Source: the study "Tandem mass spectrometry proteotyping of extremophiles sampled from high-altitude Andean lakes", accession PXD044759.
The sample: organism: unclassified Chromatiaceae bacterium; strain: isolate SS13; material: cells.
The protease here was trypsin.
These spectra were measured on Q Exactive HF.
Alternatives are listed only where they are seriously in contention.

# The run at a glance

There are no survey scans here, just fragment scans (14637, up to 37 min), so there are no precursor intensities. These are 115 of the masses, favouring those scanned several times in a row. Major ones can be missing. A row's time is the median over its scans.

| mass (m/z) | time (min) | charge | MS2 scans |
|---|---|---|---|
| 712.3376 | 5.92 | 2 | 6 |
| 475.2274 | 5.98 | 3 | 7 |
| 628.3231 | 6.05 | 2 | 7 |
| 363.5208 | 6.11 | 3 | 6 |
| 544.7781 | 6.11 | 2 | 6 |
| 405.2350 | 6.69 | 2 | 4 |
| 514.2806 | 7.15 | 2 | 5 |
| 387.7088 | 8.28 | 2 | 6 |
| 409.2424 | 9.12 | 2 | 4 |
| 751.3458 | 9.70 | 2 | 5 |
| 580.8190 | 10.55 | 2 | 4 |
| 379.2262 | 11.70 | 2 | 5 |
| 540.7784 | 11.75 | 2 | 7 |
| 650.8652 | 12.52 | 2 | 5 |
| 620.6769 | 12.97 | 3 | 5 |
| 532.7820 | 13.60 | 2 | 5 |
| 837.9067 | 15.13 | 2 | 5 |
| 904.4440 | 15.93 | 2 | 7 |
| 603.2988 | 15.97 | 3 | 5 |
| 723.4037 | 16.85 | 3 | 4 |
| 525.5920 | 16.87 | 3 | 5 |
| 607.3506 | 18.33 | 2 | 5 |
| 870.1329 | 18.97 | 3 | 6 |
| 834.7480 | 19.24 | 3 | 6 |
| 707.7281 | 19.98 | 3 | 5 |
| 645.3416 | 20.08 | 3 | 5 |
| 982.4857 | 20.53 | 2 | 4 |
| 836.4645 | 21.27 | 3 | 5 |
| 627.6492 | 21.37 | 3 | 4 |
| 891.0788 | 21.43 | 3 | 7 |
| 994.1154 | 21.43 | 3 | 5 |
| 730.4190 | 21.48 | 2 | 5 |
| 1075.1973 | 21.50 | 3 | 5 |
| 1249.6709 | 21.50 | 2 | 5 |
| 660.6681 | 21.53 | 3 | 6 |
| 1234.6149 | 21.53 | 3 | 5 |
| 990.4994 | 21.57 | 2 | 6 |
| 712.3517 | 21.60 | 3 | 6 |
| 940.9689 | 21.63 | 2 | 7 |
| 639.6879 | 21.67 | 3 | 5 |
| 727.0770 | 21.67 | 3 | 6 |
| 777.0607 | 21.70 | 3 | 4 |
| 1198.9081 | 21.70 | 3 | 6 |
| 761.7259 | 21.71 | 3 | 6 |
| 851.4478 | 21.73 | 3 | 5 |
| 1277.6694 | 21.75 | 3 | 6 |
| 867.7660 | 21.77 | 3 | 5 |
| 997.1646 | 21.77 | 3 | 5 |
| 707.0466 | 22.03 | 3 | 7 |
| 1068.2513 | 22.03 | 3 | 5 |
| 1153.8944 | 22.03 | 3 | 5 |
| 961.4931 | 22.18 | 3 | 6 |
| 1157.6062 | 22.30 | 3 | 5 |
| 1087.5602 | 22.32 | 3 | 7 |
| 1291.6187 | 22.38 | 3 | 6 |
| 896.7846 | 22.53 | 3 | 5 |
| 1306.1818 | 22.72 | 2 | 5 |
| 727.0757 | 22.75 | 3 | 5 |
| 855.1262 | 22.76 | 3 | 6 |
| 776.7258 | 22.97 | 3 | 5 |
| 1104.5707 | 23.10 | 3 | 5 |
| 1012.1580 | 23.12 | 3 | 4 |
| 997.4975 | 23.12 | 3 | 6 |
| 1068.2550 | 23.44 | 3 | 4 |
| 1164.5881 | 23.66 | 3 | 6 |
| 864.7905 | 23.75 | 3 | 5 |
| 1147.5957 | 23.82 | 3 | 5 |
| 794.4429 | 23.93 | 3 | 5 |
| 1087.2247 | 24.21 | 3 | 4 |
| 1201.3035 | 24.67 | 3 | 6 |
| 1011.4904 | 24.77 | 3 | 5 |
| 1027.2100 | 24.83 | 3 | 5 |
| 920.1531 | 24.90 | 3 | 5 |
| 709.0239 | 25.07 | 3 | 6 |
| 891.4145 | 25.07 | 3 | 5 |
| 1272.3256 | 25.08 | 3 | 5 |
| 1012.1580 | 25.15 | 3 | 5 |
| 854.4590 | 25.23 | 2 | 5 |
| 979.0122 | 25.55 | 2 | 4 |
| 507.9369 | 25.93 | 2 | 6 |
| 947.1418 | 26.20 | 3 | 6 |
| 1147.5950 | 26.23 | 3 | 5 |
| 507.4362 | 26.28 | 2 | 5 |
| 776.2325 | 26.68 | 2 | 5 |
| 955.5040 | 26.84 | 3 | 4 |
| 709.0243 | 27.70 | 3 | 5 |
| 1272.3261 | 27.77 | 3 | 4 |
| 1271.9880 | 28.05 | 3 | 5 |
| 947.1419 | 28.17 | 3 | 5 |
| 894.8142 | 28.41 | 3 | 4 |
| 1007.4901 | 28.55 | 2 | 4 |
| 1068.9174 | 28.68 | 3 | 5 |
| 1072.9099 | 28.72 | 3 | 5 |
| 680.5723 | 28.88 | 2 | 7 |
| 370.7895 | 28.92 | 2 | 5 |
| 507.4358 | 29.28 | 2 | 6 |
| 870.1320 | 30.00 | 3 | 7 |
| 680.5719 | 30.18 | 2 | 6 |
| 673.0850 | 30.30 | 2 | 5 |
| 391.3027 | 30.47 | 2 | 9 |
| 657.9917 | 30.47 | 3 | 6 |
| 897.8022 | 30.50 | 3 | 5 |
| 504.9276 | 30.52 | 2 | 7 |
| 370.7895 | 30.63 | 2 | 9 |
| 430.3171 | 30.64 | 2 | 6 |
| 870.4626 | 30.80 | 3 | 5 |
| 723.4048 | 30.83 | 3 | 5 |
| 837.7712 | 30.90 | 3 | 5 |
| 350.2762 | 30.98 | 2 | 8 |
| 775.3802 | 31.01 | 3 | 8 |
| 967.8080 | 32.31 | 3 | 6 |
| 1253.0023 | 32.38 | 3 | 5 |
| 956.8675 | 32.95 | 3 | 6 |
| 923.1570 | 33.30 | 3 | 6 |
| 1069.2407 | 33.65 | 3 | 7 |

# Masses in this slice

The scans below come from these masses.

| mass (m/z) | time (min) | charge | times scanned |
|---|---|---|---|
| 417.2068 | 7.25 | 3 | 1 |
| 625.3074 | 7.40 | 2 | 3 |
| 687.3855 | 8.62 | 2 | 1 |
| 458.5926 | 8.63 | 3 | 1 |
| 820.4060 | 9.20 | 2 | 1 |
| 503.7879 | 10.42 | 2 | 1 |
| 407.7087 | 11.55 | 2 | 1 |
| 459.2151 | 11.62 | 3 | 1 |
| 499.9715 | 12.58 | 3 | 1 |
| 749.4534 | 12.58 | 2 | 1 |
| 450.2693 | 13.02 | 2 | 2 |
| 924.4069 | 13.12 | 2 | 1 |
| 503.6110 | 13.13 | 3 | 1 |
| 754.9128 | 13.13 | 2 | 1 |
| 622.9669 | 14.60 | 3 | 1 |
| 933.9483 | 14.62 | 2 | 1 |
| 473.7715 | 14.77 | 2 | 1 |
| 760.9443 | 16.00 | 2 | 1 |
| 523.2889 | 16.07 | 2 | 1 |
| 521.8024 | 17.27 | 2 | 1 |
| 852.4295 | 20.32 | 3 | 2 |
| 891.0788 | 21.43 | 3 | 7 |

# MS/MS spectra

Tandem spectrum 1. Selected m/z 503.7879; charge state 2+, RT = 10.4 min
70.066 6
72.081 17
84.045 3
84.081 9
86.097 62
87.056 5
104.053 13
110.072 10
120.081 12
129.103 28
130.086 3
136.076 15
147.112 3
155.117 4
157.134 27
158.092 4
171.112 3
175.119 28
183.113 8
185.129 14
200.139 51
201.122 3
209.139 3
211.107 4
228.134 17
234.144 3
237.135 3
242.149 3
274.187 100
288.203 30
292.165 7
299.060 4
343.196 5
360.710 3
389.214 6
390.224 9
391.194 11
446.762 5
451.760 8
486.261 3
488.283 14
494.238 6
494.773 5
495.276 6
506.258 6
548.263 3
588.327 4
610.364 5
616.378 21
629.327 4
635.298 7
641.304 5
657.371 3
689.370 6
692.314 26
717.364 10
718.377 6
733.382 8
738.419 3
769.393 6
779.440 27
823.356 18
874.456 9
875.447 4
Call: NLYKVDVR - 0.99
Explained peaks: {"72.081": "Imm-V", "84.081": "Imm-K-NH3", "86.097": "Imm-L/I", "87.056": "a1", "136.076": "Imm-Y", "158.092": "y1-NH3", "175.119": "y1", "200.139": "a2", "211.107": "b2-NH3", "228.134": "b2", "274.187": "y2", "292.165": "internal-YK", "343.196": "internal-KVD", "389.214": "y3", "390.224": "y6^2", "391.194": "b3", "446.762": "y7^2", "488.283": "y4", "495.276": "parent-NH3^2", "506.258": "internal-YKVD", "616.378": "y5", "733.382": "b6", "779.440": "y6"}

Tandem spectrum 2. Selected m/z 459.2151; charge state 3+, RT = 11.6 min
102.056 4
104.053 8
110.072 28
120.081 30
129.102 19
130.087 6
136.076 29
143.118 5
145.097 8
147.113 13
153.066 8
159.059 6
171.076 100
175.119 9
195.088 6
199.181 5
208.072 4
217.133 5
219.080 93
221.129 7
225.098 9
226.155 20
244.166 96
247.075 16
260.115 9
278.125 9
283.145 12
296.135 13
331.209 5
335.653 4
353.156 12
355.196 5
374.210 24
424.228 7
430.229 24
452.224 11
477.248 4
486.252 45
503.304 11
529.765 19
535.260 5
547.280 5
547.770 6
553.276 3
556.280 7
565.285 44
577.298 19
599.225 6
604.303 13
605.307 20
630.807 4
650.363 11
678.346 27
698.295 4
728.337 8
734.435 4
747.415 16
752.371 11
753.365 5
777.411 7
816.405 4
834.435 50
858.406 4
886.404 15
Call: DMASHGVTFGEPK - 0.99
Explained peaks: {"102.056": "Imm-E", "104.053": "Imm-M", "110.072": "Imm-H", "120.081": "Imm-F", "129.102": "y1-H2O", "130.087": "y1-NH3", "147.113": "y1", "195.088": "internal-HG", "219.080": "a2", "225.098": "internal-SH", "226.155": "y2-H2O", "244.166": "y2", "247.075": "b2", "278.125": "internal-ASH-H2O", "296.135": "internal-ASH", "353.156": "internal-ASHG", "355.196": "y3-H2O", "430.229": "y4", "477.248": "y9-H2O^2", "486.252": "y9^2", "529.765": "y10^2", "556.280": "y11-H2O^2", "565.285": "y11^2", "577.298": "y5", "599.225": "b6", "630.807": "y12^2", "678.346": "y6", "698.295": "b7", "777.411": "y7", "834.435": "y8"}

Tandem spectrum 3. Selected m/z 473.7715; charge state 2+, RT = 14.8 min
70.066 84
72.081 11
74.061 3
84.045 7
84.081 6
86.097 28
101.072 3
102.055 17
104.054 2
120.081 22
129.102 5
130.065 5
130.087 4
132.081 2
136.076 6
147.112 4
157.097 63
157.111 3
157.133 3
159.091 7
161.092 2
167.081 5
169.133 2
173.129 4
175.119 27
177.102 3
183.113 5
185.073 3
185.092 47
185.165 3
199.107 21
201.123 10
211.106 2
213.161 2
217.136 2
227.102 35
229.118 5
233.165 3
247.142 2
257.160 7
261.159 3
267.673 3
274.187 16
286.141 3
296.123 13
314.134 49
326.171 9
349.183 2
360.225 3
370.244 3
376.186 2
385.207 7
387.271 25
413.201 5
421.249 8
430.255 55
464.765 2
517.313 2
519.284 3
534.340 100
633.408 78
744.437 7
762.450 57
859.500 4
Call: SPEVFLVR - 0.99
Explained peaks: {"70.066": "Imm-P", "72.081": "Imm-V", "84.045": "Imm-E-H2O", "86.097": "Imm-L/I", "102.055": "Imm-E", "120.081": "Imm-F", "157.097": "a2", "167.081": "b2-H2O", "175.119": "y1", "185.092": "b2", "185.165": "internal-LV-CO", "199.107": "internal-PE-CO", "201.123": "internal-EV-CO", "211.106": "internal-EV-H2O", "213.161": "internal-LV", "227.102": "internal-PE", "229.118": "internal-EV", "233.165": "internal-FL-CO", "247.142": "internal-VF", "257.160": "y2-NH3", "261.159": "internal-FL", "267.673": "y4^2", "274.187": "y2", "286.141": "a3", "296.123": "b3-H2O", "314.134": "b3", "326.171": "internal-PEV", "360.225": "internal-VFL", "370.244": "y3-NH3", "376.186": "internal-EVF", "385.207": "a4", "387.271": "y3", "413.201": "b4", "421.249": "y7-H2O^2", "430.255": "y7^2", "464.765": "parent-H2O^2", "517.313": "y4-NH3", "534.340": "y4", "633.408": "y5", "744.437": "y6-H2O", "762.450": "y6", "859.500": "y7"}

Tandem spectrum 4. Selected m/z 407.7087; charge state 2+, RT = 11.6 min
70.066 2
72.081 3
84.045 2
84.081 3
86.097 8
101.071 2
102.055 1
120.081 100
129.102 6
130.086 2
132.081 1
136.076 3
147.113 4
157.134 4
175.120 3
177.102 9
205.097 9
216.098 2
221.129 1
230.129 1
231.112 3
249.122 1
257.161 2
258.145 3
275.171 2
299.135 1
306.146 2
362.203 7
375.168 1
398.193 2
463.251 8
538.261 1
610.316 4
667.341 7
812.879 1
Call: FGFTSQK - 0.99
Explained peaks: {"84.045": "Imm-Q-NH3", "84.081": "Imm-K-NH3", "101.071": "Imm-Q", "120.081": "Imm-F", "129.102": "y1-H2O", "130.086": "y1-NH3", "147.113": "y1", "177.102": "a2", "205.097": "b2", "216.098": "internal-SQ", "221.129": "internal-FT-CO", "231.112": "internal-FT-H2O", "249.122": "internal-FT", "257.161": "y2-H2O", "258.145": "y2-NH3", "275.171": "y2", "306.146": "internal-GFT", "362.203": "y3", "463.251": "y4", "610.316": "y5", "667.341": "y6"}

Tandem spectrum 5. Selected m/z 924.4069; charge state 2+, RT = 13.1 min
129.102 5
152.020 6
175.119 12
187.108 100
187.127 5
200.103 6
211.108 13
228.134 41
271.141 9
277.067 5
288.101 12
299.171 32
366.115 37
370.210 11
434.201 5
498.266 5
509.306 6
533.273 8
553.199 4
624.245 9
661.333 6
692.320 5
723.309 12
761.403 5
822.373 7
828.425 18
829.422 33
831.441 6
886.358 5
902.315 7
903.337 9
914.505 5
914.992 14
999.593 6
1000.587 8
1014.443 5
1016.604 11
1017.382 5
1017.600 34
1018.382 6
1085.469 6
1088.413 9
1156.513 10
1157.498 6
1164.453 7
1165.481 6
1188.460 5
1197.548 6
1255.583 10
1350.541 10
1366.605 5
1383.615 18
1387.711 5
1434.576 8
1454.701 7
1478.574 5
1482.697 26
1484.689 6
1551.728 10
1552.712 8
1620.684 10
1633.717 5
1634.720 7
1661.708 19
Call: not identified

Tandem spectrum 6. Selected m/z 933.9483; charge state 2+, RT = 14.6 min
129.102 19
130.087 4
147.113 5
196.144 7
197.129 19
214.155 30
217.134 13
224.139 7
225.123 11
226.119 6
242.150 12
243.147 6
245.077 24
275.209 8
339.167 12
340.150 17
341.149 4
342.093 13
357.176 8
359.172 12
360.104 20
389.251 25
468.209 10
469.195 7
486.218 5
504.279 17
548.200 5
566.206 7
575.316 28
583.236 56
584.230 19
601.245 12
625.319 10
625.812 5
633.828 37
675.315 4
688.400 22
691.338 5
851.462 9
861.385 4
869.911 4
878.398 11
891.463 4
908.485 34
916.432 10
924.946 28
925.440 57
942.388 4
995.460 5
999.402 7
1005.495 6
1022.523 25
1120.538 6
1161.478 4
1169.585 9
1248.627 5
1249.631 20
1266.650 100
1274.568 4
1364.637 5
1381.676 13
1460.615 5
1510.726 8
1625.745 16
Call: QLDEDPFNGYLADNKK - 0.99
Explained peaks: {"129.102": "y1-H2O", "130.087": "y1-NH3", "147.113": "y1", "214.155": "a2", "224.139": "b2-H2O", "225.123": "b2-NH3", "242.150": "b2", "243.147": "internal-NK", "245.077": "internal-DE", "275.209": "y2", "339.167": "b3-H2O", "340.150": "b3-NH3", "342.093": "internal-DED-H2O", "357.176": "b3", "359.172": "internal-PFN", "360.104": "internal-DED", "389.251": "y3", "468.209": "b4-H2O", "469.195": "b4-NH3", "486.218": "b4", "504.279": "y4", "575.316": "y5", "583.236": "b5-H2O", "601.245": "b5", "625.319": "y11-NH3^2", "633.828": "y11^2", "688.400": "y6", "691.338": "y12^2", "851.462": "y7", "869.911": "y15^2", "891.463": "y8-NH3", "908.485": "y8", "924.946": "parent-H2O^2", "925.440": "parent-NH3^2", "942.388": "b8-NH3", "999.402": "b9-NH3", "1005.495": "y9-NH3", "1022.523": "y9", "1161.478": "b10-H2O", "1169.585": "y10", "1248.627": "y11-H2O", "1249.631": "y11-NH3", "1266.650": "y11", "1274.568": "b11-H2O", "1364.637": "y12-NH3", "1381.676": "y12", "1460.615": "b13-H2O", "1510.726": "y13", "1625.745": "y14"}

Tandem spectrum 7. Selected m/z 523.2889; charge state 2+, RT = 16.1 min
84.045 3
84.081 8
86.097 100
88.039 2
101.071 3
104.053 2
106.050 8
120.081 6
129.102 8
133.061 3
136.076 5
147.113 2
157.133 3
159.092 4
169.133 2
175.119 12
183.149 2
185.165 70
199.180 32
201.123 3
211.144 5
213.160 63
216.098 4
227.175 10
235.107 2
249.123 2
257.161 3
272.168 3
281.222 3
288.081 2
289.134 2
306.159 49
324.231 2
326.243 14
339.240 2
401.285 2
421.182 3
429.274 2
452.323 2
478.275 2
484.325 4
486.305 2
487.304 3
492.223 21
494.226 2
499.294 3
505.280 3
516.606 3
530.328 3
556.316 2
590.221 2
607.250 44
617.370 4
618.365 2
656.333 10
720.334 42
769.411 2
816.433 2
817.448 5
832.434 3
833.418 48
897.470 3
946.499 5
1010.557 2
Call: VLLIDADMR - 0.99
Explained peaks: {"86.097": "Imm-L/I", "88.039": "Imm-D", "104.053": "Imm-M", "175.119": "y1", "185.165": "a2", "199.180": "internal-LL-CO", "213.160": "b2", "227.175": "internal-LL", "289.134": "y2-NH3", "306.159": "y2", "326.243": "b3", "421.182": "y3", "492.223": "y4", "590.221": "y5-NH3", "607.250": "y5", "720.334": "y6", "833.418": "y7", "946.499": "y8"}

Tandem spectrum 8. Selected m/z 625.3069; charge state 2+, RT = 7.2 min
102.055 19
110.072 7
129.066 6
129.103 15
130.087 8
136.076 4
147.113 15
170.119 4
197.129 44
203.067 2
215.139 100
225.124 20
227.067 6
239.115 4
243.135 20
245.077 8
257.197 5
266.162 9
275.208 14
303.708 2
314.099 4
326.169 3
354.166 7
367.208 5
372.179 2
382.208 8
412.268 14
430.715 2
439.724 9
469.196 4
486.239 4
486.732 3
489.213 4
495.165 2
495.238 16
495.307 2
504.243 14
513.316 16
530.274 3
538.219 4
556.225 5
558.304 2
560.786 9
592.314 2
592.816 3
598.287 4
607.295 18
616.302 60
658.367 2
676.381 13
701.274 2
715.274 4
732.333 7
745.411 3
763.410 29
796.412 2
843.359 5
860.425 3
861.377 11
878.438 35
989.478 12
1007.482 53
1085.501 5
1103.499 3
Call: EIEDSYTHKK - 0.99
Explained peaks: {"102.055": "a1", "110.072": "Imm-H", "129.103": "y1-H2O", "130.087": "y1-NH3", "136.076": "Imm-Y", "147.113": "y1", "203.067": "internal-DS", "215.139": "a2", "225.124": "b2-H2O", "227.067": "internal-ED-H2O", "239.115": "internal-TH", "243.135": "b2", "245.077": "internal-ED", "257.197": "y2-H2O", "266.162": "internal-HK", "275.208": "y2", "354.166": "b3-H2O", "367.208": "internal-THK", "372.179": "b3", "382.208": "y6^2", "412.268": "y3", "430.715": "y7-H2O^2", "439.724": "y7^2", "469.196": "b4-H2O", "489.213": "internal-SYTH", "495.238": "y8-H2O^2", "495.307": "y4-H2O", "504.243": "y8^2", "513.316": "y4", "530.274": "internal-YTHK", "556.225": "b5-H2O", "560.786": "y9^2", "616.302": "parent-H2O^2", "658.367": "y5-H2O", "676.381": "y5", "763.410": "y6", "860.425": "y7-H2O", "878.438": "y7", "989.478": "y8-H2O", "1007.482": "y8", "1085.501": "b9-H2O", "1103.499": "b9"}

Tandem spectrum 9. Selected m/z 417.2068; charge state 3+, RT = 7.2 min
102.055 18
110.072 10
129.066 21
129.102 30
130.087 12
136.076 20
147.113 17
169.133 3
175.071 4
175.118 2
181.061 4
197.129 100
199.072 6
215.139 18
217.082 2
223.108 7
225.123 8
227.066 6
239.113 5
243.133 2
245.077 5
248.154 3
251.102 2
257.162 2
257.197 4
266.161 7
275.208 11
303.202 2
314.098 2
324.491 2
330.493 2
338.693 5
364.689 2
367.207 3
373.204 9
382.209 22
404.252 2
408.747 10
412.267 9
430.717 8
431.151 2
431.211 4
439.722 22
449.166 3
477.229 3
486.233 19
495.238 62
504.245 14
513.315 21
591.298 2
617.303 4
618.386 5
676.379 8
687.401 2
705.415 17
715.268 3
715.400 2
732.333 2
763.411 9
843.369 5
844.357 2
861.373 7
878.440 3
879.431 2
The same neutral mass as scan 8, in a different charge state and at about the same time. Recurring here: that scan's y3, y4, y5, y6, y6^2, y7, y7^2 and y8^2.
Call: EIEDSYTHKK - 0.99
Explained peaks: {"102.055": "a1", "110.072": "Imm-H", "129.102": "y1-H2O", "130.087": "y1-NH3", "136.076": "Imm-Y", "147.113": "y1", "215.139": "a2", "217.082": "internal-ED-CO", "223.108": "internal-SY-CO", "225.123": "b2-H2O", "227.066": "internal-ED-H2O", "239.113": "internal-TH", "243.133": "b2", "245.077": "internal-ED", "248.154": "y4-H2O^2", "251.102": "internal-SY", "257.162": "y4^2", "257.197": "y2-H2O", "266.161": "internal-HK", "275.208": "y2", "338.693": "y5^2", "367.207": "internal-THK", "373.204": "y6-H2O^2", "382.209": "y6^2", "412.267": "y3", "430.717": "y7-H2O^2", "431.211": "y7-NH3^2", "439.722": "y7^2", "495.238": "y8-H2O^2", "504.245": "y8^2", "513.315": "y4", "676.379": "y5", "763.411": "y6", "878.440": "y7"}

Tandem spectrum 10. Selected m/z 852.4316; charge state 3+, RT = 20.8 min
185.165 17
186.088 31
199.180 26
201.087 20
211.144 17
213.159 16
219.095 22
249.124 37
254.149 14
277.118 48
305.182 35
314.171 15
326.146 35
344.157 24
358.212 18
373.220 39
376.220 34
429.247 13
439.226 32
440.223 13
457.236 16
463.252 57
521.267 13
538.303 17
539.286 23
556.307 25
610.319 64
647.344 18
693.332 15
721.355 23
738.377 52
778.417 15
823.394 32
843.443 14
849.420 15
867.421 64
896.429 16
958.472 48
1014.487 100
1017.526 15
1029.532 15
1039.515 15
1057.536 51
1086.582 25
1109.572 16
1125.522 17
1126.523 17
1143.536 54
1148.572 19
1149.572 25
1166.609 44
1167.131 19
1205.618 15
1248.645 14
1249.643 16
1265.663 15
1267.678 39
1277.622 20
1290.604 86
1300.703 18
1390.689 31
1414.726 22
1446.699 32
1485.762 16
Call: NAGTIVWNGPVGVFEFASFEQGTK - 0.90
Explained peaks: {"185.165": "internal-IV-CO", "186.088": "b2", "213.159": "internal-IV", "249.124": "internal-FE-CO", "254.149": "internal-GPV", "277.118": "internal-FE", "305.182": "y3", "326.146": "b4-H2O", "344.157": "b4", "429.247": "a5", "439.226": "b5-H2O", "457.236": "b5", "538.303": "b6-H2O", "539.286": "b6-NH3", "556.307": "b6", "849.420": "y8-H2O", "867.421": "y8", "896.429": "b9-NH3", "1014.487": "y9", "1109.572": "b11", "1125.522": "y10-H2O", "1126.523": "y10-H2O+i", "1143.536": "y10", "1148.572": "b12-H2O", "1149.572": "b12-NH3", "1166.609": "b12", "1248.645": "b13-NH3", "1249.643": "b13-NH3+i", "1265.663": "b13", "1290.604": "y11", "1446.699": "y13"}

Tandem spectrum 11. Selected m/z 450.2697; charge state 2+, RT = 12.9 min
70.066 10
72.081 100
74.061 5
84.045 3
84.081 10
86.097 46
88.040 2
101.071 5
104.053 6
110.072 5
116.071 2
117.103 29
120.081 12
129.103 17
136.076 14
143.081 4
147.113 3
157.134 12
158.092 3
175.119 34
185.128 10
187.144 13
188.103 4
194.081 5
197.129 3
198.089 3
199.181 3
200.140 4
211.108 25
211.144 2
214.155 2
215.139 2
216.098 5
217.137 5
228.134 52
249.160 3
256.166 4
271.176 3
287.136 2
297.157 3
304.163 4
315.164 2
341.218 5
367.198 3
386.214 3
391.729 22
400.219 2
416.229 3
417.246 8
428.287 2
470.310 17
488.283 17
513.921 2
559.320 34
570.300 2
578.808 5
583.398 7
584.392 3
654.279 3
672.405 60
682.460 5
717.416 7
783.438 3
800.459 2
Call: VQLAALER - 0.99
Explained peaks: {"72.081": "Imm-V", "84.045": "Imm-E-H2O", "86.097": "Imm-L/I", "101.071": "Imm-Q", "143.081": "internal-AA", "157.134": "internal-LA-CO", "158.092": "y1-NH3", "175.119": "y1", "185.128": "internal-LA", "200.140": "a2", "211.108": "b2-NH3", "228.134": "b2", "256.166": "internal-LAA", "287.136": "y2-NH3", "304.163": "y2", "341.218": "b3", "391.729": "y7-H2O^2", "400.219": "y3-NH3", "417.246": "y3", "488.283": "y4", "559.320": "y5", "672.405": "y6", "783.438": "y7-NH3", "800.459": "y7"}

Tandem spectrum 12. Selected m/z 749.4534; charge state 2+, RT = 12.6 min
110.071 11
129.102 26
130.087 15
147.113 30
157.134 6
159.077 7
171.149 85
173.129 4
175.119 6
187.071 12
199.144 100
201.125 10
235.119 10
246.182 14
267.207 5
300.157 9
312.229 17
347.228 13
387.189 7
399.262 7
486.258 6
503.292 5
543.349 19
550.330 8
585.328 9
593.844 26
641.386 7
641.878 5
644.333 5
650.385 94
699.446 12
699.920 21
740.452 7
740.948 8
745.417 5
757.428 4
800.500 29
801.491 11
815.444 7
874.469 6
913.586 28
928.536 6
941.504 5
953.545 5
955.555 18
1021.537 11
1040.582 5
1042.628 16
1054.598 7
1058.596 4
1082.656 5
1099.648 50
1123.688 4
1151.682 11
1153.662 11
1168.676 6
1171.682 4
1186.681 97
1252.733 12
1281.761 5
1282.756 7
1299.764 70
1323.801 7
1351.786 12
Call: VVLSGEITRPVTVK - 0.99
Explained peaks: {"129.102": "y1-H2O", "130.087": "y1-NH3", "147.113": "y1", "171.149": "a2", "173.129": "internal-LS-CO", "199.144": "b2", "201.125": "internal-LS", "246.182": "y2", "300.157": "internal-GEI", "312.229": "b3", "347.228": "y3", "387.189": "internal-LSGE", "399.262": "b4", "543.349": "y5", "550.330": "y10^2", "585.328": "b6", "593.844": "y11^2", "641.386": "y12-H2O^2", "641.878": "y12-NH3^2", "650.385": "y12^2", "699.446": "y6", "699.920": "y13^2", "740.452": "parent-H2O^2", "740.948": "parent-NH3^2", "800.500": "y7", "913.586": "y8", "955.555": "b9", "1042.628": "y9", "1099.648": "y10", "1123.688": "a11", "1151.682": "b11", "1168.676": "y11-H2O", "1186.681": "y11", "1252.733": "b12", "1281.761": "y12-H2O", "1282.756": "y12-H2O+i", "1299.764": "y12", "1323.801": "a13", "1351.786": "b13"}
Probably co-isolated: DAEAHAEEDKKFEELVQTR (3+, m/z 749.03): y1 175.119, b2 187.071, y4 503.292, y6 745.417, y7 874.469, y8 1021.537

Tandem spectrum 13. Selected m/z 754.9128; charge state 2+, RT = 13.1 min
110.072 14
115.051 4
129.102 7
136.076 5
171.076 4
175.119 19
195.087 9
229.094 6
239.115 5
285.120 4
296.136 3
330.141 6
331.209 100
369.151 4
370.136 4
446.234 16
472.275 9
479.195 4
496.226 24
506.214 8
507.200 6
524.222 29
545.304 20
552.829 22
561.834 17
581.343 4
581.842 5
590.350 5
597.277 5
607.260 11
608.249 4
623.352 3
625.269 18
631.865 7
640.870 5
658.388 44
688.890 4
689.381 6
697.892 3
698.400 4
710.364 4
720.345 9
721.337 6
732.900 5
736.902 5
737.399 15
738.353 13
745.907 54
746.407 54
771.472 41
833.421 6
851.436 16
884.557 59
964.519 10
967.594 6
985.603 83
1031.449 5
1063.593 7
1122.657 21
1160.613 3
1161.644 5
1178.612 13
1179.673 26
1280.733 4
Call: GGNTGHTLIVIDGVR - 0.60; else GGNTGHTLVIIDGVR - 0.15
Explained peaks, assuming the first: {"110.072": "Imm-H", "115.051": "b2", "175.119": "y1", "195.087": "internal-GH", "229.094": "b3", "239.115": "internal-HT", "296.136": "internal-TGH", "330.141": "b4", "331.209": "y3", "369.151": "b5-H2O", "370.136": "b5-NH3", "446.234": "y4", "496.226": "a6", "506.214": "b6-H2O", "524.222": "b6", "552.829": "y10-H2O^2", "561.834": "y10^2", "581.343": "y11-H2O^2", "581.842": "y11-H2O^2+i", "590.350": "y11^2", "597.277": "a7", "607.260": "b7-H2O", "625.269": "b7", "631.865": "y12-H2O^2", "640.870": "y12^2", "658.388": "y6", "688.890": "y13-H2O^2", "689.381": "y13-NH3^2", "697.892": "y13^2", "698.400": "y13^2+i", "720.345": "b8-H2O", "738.353": "b8", "745.907": "parent-H2O^2", "746.407": "parent-H2O^2+i", "771.472": "y7", "833.421": "b9-H2O", "851.436": "b9", "884.557": "y8", "967.594": "y9-H2O", "985.603": "y9", "1063.593": "b11", "1122.657": "y10", "1160.613": "b12-H2O", "1178.612": "b12", "1179.673": "y11", "1280.733": "y12"}

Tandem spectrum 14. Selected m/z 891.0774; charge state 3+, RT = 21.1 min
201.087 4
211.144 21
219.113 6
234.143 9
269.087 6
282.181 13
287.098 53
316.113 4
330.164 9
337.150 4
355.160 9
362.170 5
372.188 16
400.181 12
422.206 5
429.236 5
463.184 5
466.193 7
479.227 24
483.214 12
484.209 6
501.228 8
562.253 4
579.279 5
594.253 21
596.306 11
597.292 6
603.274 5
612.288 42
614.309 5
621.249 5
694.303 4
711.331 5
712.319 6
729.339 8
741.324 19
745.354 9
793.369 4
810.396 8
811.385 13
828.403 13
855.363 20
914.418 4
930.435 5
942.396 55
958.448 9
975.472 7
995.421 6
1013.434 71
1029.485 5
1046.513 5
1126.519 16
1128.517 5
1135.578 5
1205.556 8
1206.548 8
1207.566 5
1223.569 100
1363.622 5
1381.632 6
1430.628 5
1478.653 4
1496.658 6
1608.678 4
Call: unassigned

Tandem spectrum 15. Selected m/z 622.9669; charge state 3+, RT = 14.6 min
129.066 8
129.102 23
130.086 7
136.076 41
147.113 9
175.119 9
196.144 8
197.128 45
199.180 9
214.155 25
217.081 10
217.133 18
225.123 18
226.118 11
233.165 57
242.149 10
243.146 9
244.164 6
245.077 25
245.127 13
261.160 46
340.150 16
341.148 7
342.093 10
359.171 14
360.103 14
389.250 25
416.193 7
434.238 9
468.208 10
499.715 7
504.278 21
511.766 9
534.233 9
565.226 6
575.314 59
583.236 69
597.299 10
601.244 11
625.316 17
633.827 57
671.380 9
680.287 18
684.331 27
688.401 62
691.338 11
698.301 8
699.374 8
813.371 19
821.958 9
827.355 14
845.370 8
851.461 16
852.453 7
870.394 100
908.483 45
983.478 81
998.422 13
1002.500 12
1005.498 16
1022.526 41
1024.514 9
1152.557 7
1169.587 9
Same neutral mass as scan 6, at another charge and at about the same time. Recurring here: that scan's y5, y6, y7, y8, y9, y10, y11^2 and y12^2.
Call: QLDEDPFNGYLADNKK - 0.98
Explained peaks: {"129.102": "y1-H2O", "130.086": "y1-NH3", "136.076": "Imm-Y", "147.113": "y1", "214.155": "a2", "217.081": "internal-DE-CO", "217.133": "internal-PF-CO", "225.123": "b2-NH3", "242.149": "b2", "243.146": "internal-NK", "245.077": "internal-DE", "245.127": "internal-PF", "340.150": "b3-NH3", "342.093": "internal-DED-H2O", "359.171": "internal-PFN", "360.103": "internal-DED", "389.250": "y3", "416.193": "internal-PFNG", "468.208": "b4-H2O", "504.278": "y4", "511.766": "y9^2", "575.314": "y5", "583.236": "b5-H2O", "601.244": "b5", "625.316": "y11-NH3^2", "633.827": "y11^2", "680.287": "b6-H2O", "688.401": "y6", "691.338": "y12^2", "698.301": "b6", "813.371": "y14^2", "827.355": "b7-H2O", "845.370": "b7", "851.461": "y7", "908.483": "y8", "998.422": "b9-H2O", "1005.498": "y9-NH3", "1022.526": "y9", "1152.557": "y10-NH3", "1169.587": "y10"}

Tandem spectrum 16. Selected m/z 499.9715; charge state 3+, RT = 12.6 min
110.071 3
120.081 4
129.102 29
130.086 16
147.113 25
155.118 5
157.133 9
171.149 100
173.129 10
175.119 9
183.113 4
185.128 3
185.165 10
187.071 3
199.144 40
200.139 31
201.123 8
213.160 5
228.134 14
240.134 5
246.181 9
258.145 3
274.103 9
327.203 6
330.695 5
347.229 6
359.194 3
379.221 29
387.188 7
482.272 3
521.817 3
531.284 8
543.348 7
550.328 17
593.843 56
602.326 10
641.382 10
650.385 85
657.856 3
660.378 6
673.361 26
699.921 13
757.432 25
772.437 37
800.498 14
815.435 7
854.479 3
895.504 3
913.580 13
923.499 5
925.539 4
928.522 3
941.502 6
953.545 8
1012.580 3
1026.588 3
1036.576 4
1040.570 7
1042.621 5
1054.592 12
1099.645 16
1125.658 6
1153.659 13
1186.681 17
Same neutral mass as scan 12, in a different charge state and at about the same time. Recurring here: that scan's y8, y9, y10, y10^2, y11, y11^2, y12^2 and y13^2.
Call: VVLSGEITRPVTVK - 0.99
Explained peaks: {"129.102": "y1-H2O", "130.086": "y1-NH3", "147.113": "y1", "171.149": "a2", "173.129": "internal-LS-CO", "183.113": "internal-LS-H2O", "185.165": "internal-VL-CO", "187.071": "internal-GE", "199.144": "b2", "201.123": "internal-LS", "213.160": "internal-VL", "240.134": "internal-LSG-H2O", "246.181": "y2", "258.145": "internal-LSG", "274.103": "internal-SGE", "347.229": "y3", "387.188": "internal-LSGE", "521.817": "y9^2", "543.348": "y5", "550.328": "y10^2", "593.843": "y11^2", "641.382": "y12-H2O^2", "650.385": "y12^2", "699.921": "y13^2", "800.498": "y7", "913.580": "y8", "1042.621": "y9", "1099.645": "y10", "1186.681": "y11"}

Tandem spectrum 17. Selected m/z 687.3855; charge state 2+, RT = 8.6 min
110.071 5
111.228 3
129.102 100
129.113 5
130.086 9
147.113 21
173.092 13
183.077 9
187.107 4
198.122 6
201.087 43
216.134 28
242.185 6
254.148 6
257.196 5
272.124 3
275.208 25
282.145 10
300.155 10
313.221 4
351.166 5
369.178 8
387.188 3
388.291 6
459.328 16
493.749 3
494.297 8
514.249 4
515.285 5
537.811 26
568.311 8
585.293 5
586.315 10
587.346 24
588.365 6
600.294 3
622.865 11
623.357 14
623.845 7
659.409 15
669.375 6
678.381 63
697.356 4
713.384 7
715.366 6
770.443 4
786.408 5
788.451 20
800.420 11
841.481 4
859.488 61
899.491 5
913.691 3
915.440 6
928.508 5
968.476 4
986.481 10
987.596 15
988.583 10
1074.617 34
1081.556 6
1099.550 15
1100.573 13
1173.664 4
Call: EAVSKAEAEALKK - 0.99
Explained peaks: {"129.102": "y1-H2O", "130.086": "y1-NH3", "147.113": "y1", "173.092": "a2", "183.077": "b2-H2O", "187.107": "internal-VS", "198.122": "internal-SK-H2O", "201.087": "b2", "216.134": "internal-SK", "242.185": "internal-LK", "257.196": "y2-H2O", "272.124": "internal-AEA", "275.208": "y2", "282.145": "b3-H2O", "300.155": "b3", "369.178": "b4-H2O", "387.188": "b4", "388.291": "y3", "459.328": "y4", "493.749": "b10^2", "494.297": "y9^2", "515.285": "b5", "537.811": "y10^2", "568.311": "b6-H2O", "586.315": "b6", "587.346": "y11^2", "588.365": "y5", "622.865": "y12^2", "659.409": "y6", "678.381": "parent-H2O^2", "697.356": "b7-H2O", "715.366": "b7", "770.443": "y7-H2O", "786.408": "b8", "788.451": "y7", "841.481": "y8-H2O", "859.488": "y8", "915.440": "b9", "968.476": "b10-H2O", "986.481": "b10", "987.596": "y9", "1074.617": "y10", "1081.556": "b11-H2O", "1099.550": "b11"}

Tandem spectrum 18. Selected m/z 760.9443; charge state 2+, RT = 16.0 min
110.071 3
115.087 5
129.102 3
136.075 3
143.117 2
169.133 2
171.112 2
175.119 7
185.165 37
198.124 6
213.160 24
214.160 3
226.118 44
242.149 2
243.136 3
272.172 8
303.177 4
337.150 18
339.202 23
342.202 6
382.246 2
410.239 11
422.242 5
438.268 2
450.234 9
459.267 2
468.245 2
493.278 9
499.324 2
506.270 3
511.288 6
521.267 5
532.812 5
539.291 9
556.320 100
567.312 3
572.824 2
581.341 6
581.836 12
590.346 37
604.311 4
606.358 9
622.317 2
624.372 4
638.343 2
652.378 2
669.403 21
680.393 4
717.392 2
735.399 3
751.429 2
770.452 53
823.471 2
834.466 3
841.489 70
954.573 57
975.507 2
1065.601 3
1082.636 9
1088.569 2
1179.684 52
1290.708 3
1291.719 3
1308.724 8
Call: VIEPQLATIPGVQR - 0.99
Explained peaks: {"175.119": "y1", "185.165": "a2", "198.124": "internal-PQ-CO", "213.160": "b2", "226.118": "internal-PQ", "242.149": "internal-QL", "303.177": "y2", "339.202": "internal-PQL", "342.202": "b3", "410.239": "internal-PQLA", "459.267": "y4", "468.245": "internal-IEPQ", "511.288": "internal-PQLAT", "532.812": "y10-H2O^2", "539.291": "y5-NH3", "556.320": "y5", "567.312": "b5", "581.341": "y11-H2O^2", "581.836": "y11-NH3^2", "590.346": "y11^2", "624.372": "internal-PQLATI", "652.378": "y6-NH3", "669.403": "y6", "680.393": "b6", "751.429": "b7", "770.452": "y7", "823.471": "y8-H2O", "834.466": "b8-H2O", "841.489": "y8", "954.573": "y9", "1065.601": "y10-NH3", "1082.636": "y10", "1179.684": "y11", "1290.708": "y12-H2O", "1291.719": "y12-H2O+i", "1308.724": "y12"}

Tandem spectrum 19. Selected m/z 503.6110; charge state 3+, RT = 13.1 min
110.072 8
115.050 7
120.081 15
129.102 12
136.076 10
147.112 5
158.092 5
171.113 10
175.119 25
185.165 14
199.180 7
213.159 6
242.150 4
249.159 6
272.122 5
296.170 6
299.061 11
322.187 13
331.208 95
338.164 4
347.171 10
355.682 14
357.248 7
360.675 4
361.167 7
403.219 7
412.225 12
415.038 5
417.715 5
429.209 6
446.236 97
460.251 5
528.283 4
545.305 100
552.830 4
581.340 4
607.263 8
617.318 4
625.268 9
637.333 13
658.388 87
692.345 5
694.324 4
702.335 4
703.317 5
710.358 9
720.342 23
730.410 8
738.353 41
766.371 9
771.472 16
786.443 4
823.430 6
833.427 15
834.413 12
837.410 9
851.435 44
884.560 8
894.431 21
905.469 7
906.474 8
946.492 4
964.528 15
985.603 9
Call: GGNTGHTLIVIDGVR - 0.55; else GGNTGHTLVIIDGVR - 0.20
Explained peaks, assuming the first: {"110.072": "Imm-H", "115.050": "b2", "158.092": "y1-NH3", "175.119": "y1", "185.165": "internal-IV-CO", "213.159": "internal-IV", "272.122": "internal-DGV", "331.208": "y3", "360.675": "b8-H2O^2", "361.167": "b8-NH3^2", "429.209": "y4-NH3", "446.236": "y4", "552.830": "y10-H2O^2", "581.340": "y11-H2O^2", "607.263": "b7-H2O", "625.268": "b7", "658.388": "y6", "710.358": "a8", "720.342": "b8-H2O", "738.353": "b8", "771.472": "y7", "833.427": "b9-H2O", "834.413": "b9-NH3", "851.435": "b9", "884.560": "y8", "985.603": "y9"}

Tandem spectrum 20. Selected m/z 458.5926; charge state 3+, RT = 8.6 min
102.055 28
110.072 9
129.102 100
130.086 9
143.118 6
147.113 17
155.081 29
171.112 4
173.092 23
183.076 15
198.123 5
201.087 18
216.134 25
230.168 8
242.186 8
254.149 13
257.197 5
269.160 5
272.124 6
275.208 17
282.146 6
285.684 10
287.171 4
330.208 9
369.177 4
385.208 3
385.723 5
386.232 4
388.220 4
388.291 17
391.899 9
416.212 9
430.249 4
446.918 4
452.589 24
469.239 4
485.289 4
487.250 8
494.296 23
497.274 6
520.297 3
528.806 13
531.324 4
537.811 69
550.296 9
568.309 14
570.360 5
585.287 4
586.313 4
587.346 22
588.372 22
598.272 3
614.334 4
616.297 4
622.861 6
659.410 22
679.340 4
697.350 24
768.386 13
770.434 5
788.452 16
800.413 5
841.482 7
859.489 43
The same neutral mass as scan 17, in a different charge state and at about the same time. Recurring here: scan 17's y5, y6, y7, y8, y9^2, y10^2, y11^2 and y12^2.
Call: EAVSKAEAEALKK - 0.99
Explained peaks: {"102.055": "a1", "129.102": "y1-H2O", "130.086": "y1-NH3", "143.118": "internal-AV-CO", "147.113": "y1", "171.112": "internal-AV", "173.092": "a2", "183.076": "b2-H2O", "198.123": "internal-SK-H2O", "201.087": "b2", "216.134": "internal-SK", "230.168": "y4^2", "242.186": "internal-LK", "257.197": "y2-H2O", "269.160": "internal-SKA-H2O", "272.124": "internal-AEA", "275.208": "y2", "282.146": "b3-H2O", "285.684": "y5-H2O^2", "287.171": "internal-SKA", "330.208": "y6^2", "369.177": "b4-H2O", "385.208": "internal-AEAL", "385.723": "y7-H2O^2", "388.291": "y3", "391.899": "y11^3", "416.212": "internal-SKAE", "430.249": "y8^2", "452.589": "parent-H2O^3", "485.289": "y9-H2O^2", "494.296": "y9^2", "497.274": "b5-H2O", "528.806": "y10-H2O^2", "537.811": "y10^2", "568.309": "b6-H2O", "570.360": "y5-H2O", "587.346": "y11^2", "588.372": "y5", "614.334": "b12^2", "622.861": "y12^2", "659.410": "y6", "697.350": "b7-H2O", "768.386": "b8-H2O", "770.434": "y7-H2O", "788.452": "y7", "841.482": "y8-H2O", "859.489": "y8"}

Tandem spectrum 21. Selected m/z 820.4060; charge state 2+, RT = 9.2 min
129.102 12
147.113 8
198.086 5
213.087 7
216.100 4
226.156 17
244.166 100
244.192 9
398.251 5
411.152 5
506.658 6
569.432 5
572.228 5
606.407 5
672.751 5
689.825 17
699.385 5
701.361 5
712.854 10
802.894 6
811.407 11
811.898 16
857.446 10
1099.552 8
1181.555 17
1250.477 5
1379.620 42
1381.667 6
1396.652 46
Call: QSPDINQGVDRADPK - 0.90
Explained peaks: {"129.102": "y1-H2O", "147.113": "y1", "198.086": "b2-H2O", "213.087": "internal-PD", "216.100": "b2", "226.156": "y2-H2O", "244.166": "y2", "411.152": "b4-NH3", "689.825": "b13-H2O^2", "701.361": "y6", "712.854": "y13^2", "811.407": "parent-H2O^2", "811.898": "parent-NH3^2", "857.446": "y8", "1099.552": "y10", "1379.620": "b13-NH3", "1396.652": "b13"}

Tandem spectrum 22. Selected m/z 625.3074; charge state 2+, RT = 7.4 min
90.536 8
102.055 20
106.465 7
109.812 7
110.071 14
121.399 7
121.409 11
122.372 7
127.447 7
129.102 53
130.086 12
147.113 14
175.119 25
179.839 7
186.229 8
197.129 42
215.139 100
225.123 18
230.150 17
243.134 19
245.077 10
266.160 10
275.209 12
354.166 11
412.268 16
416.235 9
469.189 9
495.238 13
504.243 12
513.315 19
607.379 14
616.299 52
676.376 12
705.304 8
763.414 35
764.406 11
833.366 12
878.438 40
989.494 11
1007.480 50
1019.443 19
Same precursor as scan 8 and at about the same time. Shared peaks include that scan's y2, y3, y4, y5, y6, y7, y8 and y8^2.
Call: EIEDSYTHKK - 0.99
Explained peaks: {"102.055": "a1", "110.071": "Imm-H", "129.102": "y1-H2O", "130.086": "y1-NH3", "147.113": "y1", "215.139": "a2", "225.123": "b2-H2O", "243.134": "b2", "245.077": "internal-ED", "266.160": "internal-HK", "275.209": "y2", "354.166": "b3-H2O", "412.268": "y3", "469.189": "b4-H2O", "495.238": "y8-H2O^2", "504.243": "y8^2", "513.315": "y4", "616.299": "parent-H2O^2", "676.376": "y5", "763.414": "y6", "878.438": "y7", "1007.480": "y8"}

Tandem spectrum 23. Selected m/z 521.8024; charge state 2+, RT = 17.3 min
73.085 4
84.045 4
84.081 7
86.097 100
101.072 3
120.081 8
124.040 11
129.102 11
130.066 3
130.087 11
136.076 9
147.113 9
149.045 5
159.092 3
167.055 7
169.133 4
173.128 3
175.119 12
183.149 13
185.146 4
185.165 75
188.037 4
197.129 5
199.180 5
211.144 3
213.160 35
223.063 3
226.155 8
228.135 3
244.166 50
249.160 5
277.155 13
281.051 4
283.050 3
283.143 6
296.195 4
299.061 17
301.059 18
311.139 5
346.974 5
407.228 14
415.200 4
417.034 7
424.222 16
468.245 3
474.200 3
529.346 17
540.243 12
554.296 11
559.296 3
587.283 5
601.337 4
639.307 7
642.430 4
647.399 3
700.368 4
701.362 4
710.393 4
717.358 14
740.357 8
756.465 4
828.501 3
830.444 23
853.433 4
Call: VLIYFYPK - 0.99
Explained peaks: {"84.081": "Imm-K-NH3", "86.097": "Imm-L/I", "120.081": "Imm-F", "129.102": "y1-H2O", "130.087": "y1-NH3", "136.076": "Imm-Y", "147.113": "y1", "185.165": "a2", "213.160": "b2", "226.155": "y2-H2O", "244.166": "y2", "249.160": "internal-IY-CO", "277.155": "internal-IY", "283.143": "internal-YF-CO", "311.139": "internal-YF", "407.228": "y3", "424.222": "internal-IYF", "474.200": "internal-YFY", "554.296": "y4", "587.283": "internal-IYFY", "717.358": "y5", "830.444": "y6"}

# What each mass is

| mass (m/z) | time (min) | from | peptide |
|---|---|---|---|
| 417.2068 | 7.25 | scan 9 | EIEDSYTHKK |
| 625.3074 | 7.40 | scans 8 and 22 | EIEDSYTHKK |
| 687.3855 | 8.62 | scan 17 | EAVSKAEAEALKK |
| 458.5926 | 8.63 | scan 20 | EAVSKAEAEALKK |
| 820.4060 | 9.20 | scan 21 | QSPDINQGVDRADPK |
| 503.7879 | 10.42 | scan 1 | NLYKVDVR |
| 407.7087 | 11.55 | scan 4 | FGFTSQK |
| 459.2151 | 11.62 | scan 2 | DMASHGVTFGEPK |
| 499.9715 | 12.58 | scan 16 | VVLSGEITRPVTVK |
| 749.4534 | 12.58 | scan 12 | VVLSGEITRPVTVK |
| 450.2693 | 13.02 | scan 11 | VQLAALER |
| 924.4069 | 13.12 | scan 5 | no label |
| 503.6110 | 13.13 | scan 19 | GGNTGHTLIVIDGVR (uncertain) |
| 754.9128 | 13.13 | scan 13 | GGNTGHTLIVIDGVR (uncertain) |
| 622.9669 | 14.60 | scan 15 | QLDEDPFNGYLADNKK |
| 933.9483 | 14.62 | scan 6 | QLDEDPFNGYLADNKK |
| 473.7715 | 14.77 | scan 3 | SPEVFLVR |
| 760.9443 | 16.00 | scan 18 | VIEPQLATIPGVQR |
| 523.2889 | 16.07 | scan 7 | VLLIDADMR |
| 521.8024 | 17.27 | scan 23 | VLIYFYPK |
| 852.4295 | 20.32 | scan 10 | NAGTIVWNGPVGVFEFASFEQGTK |
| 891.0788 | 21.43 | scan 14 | no label |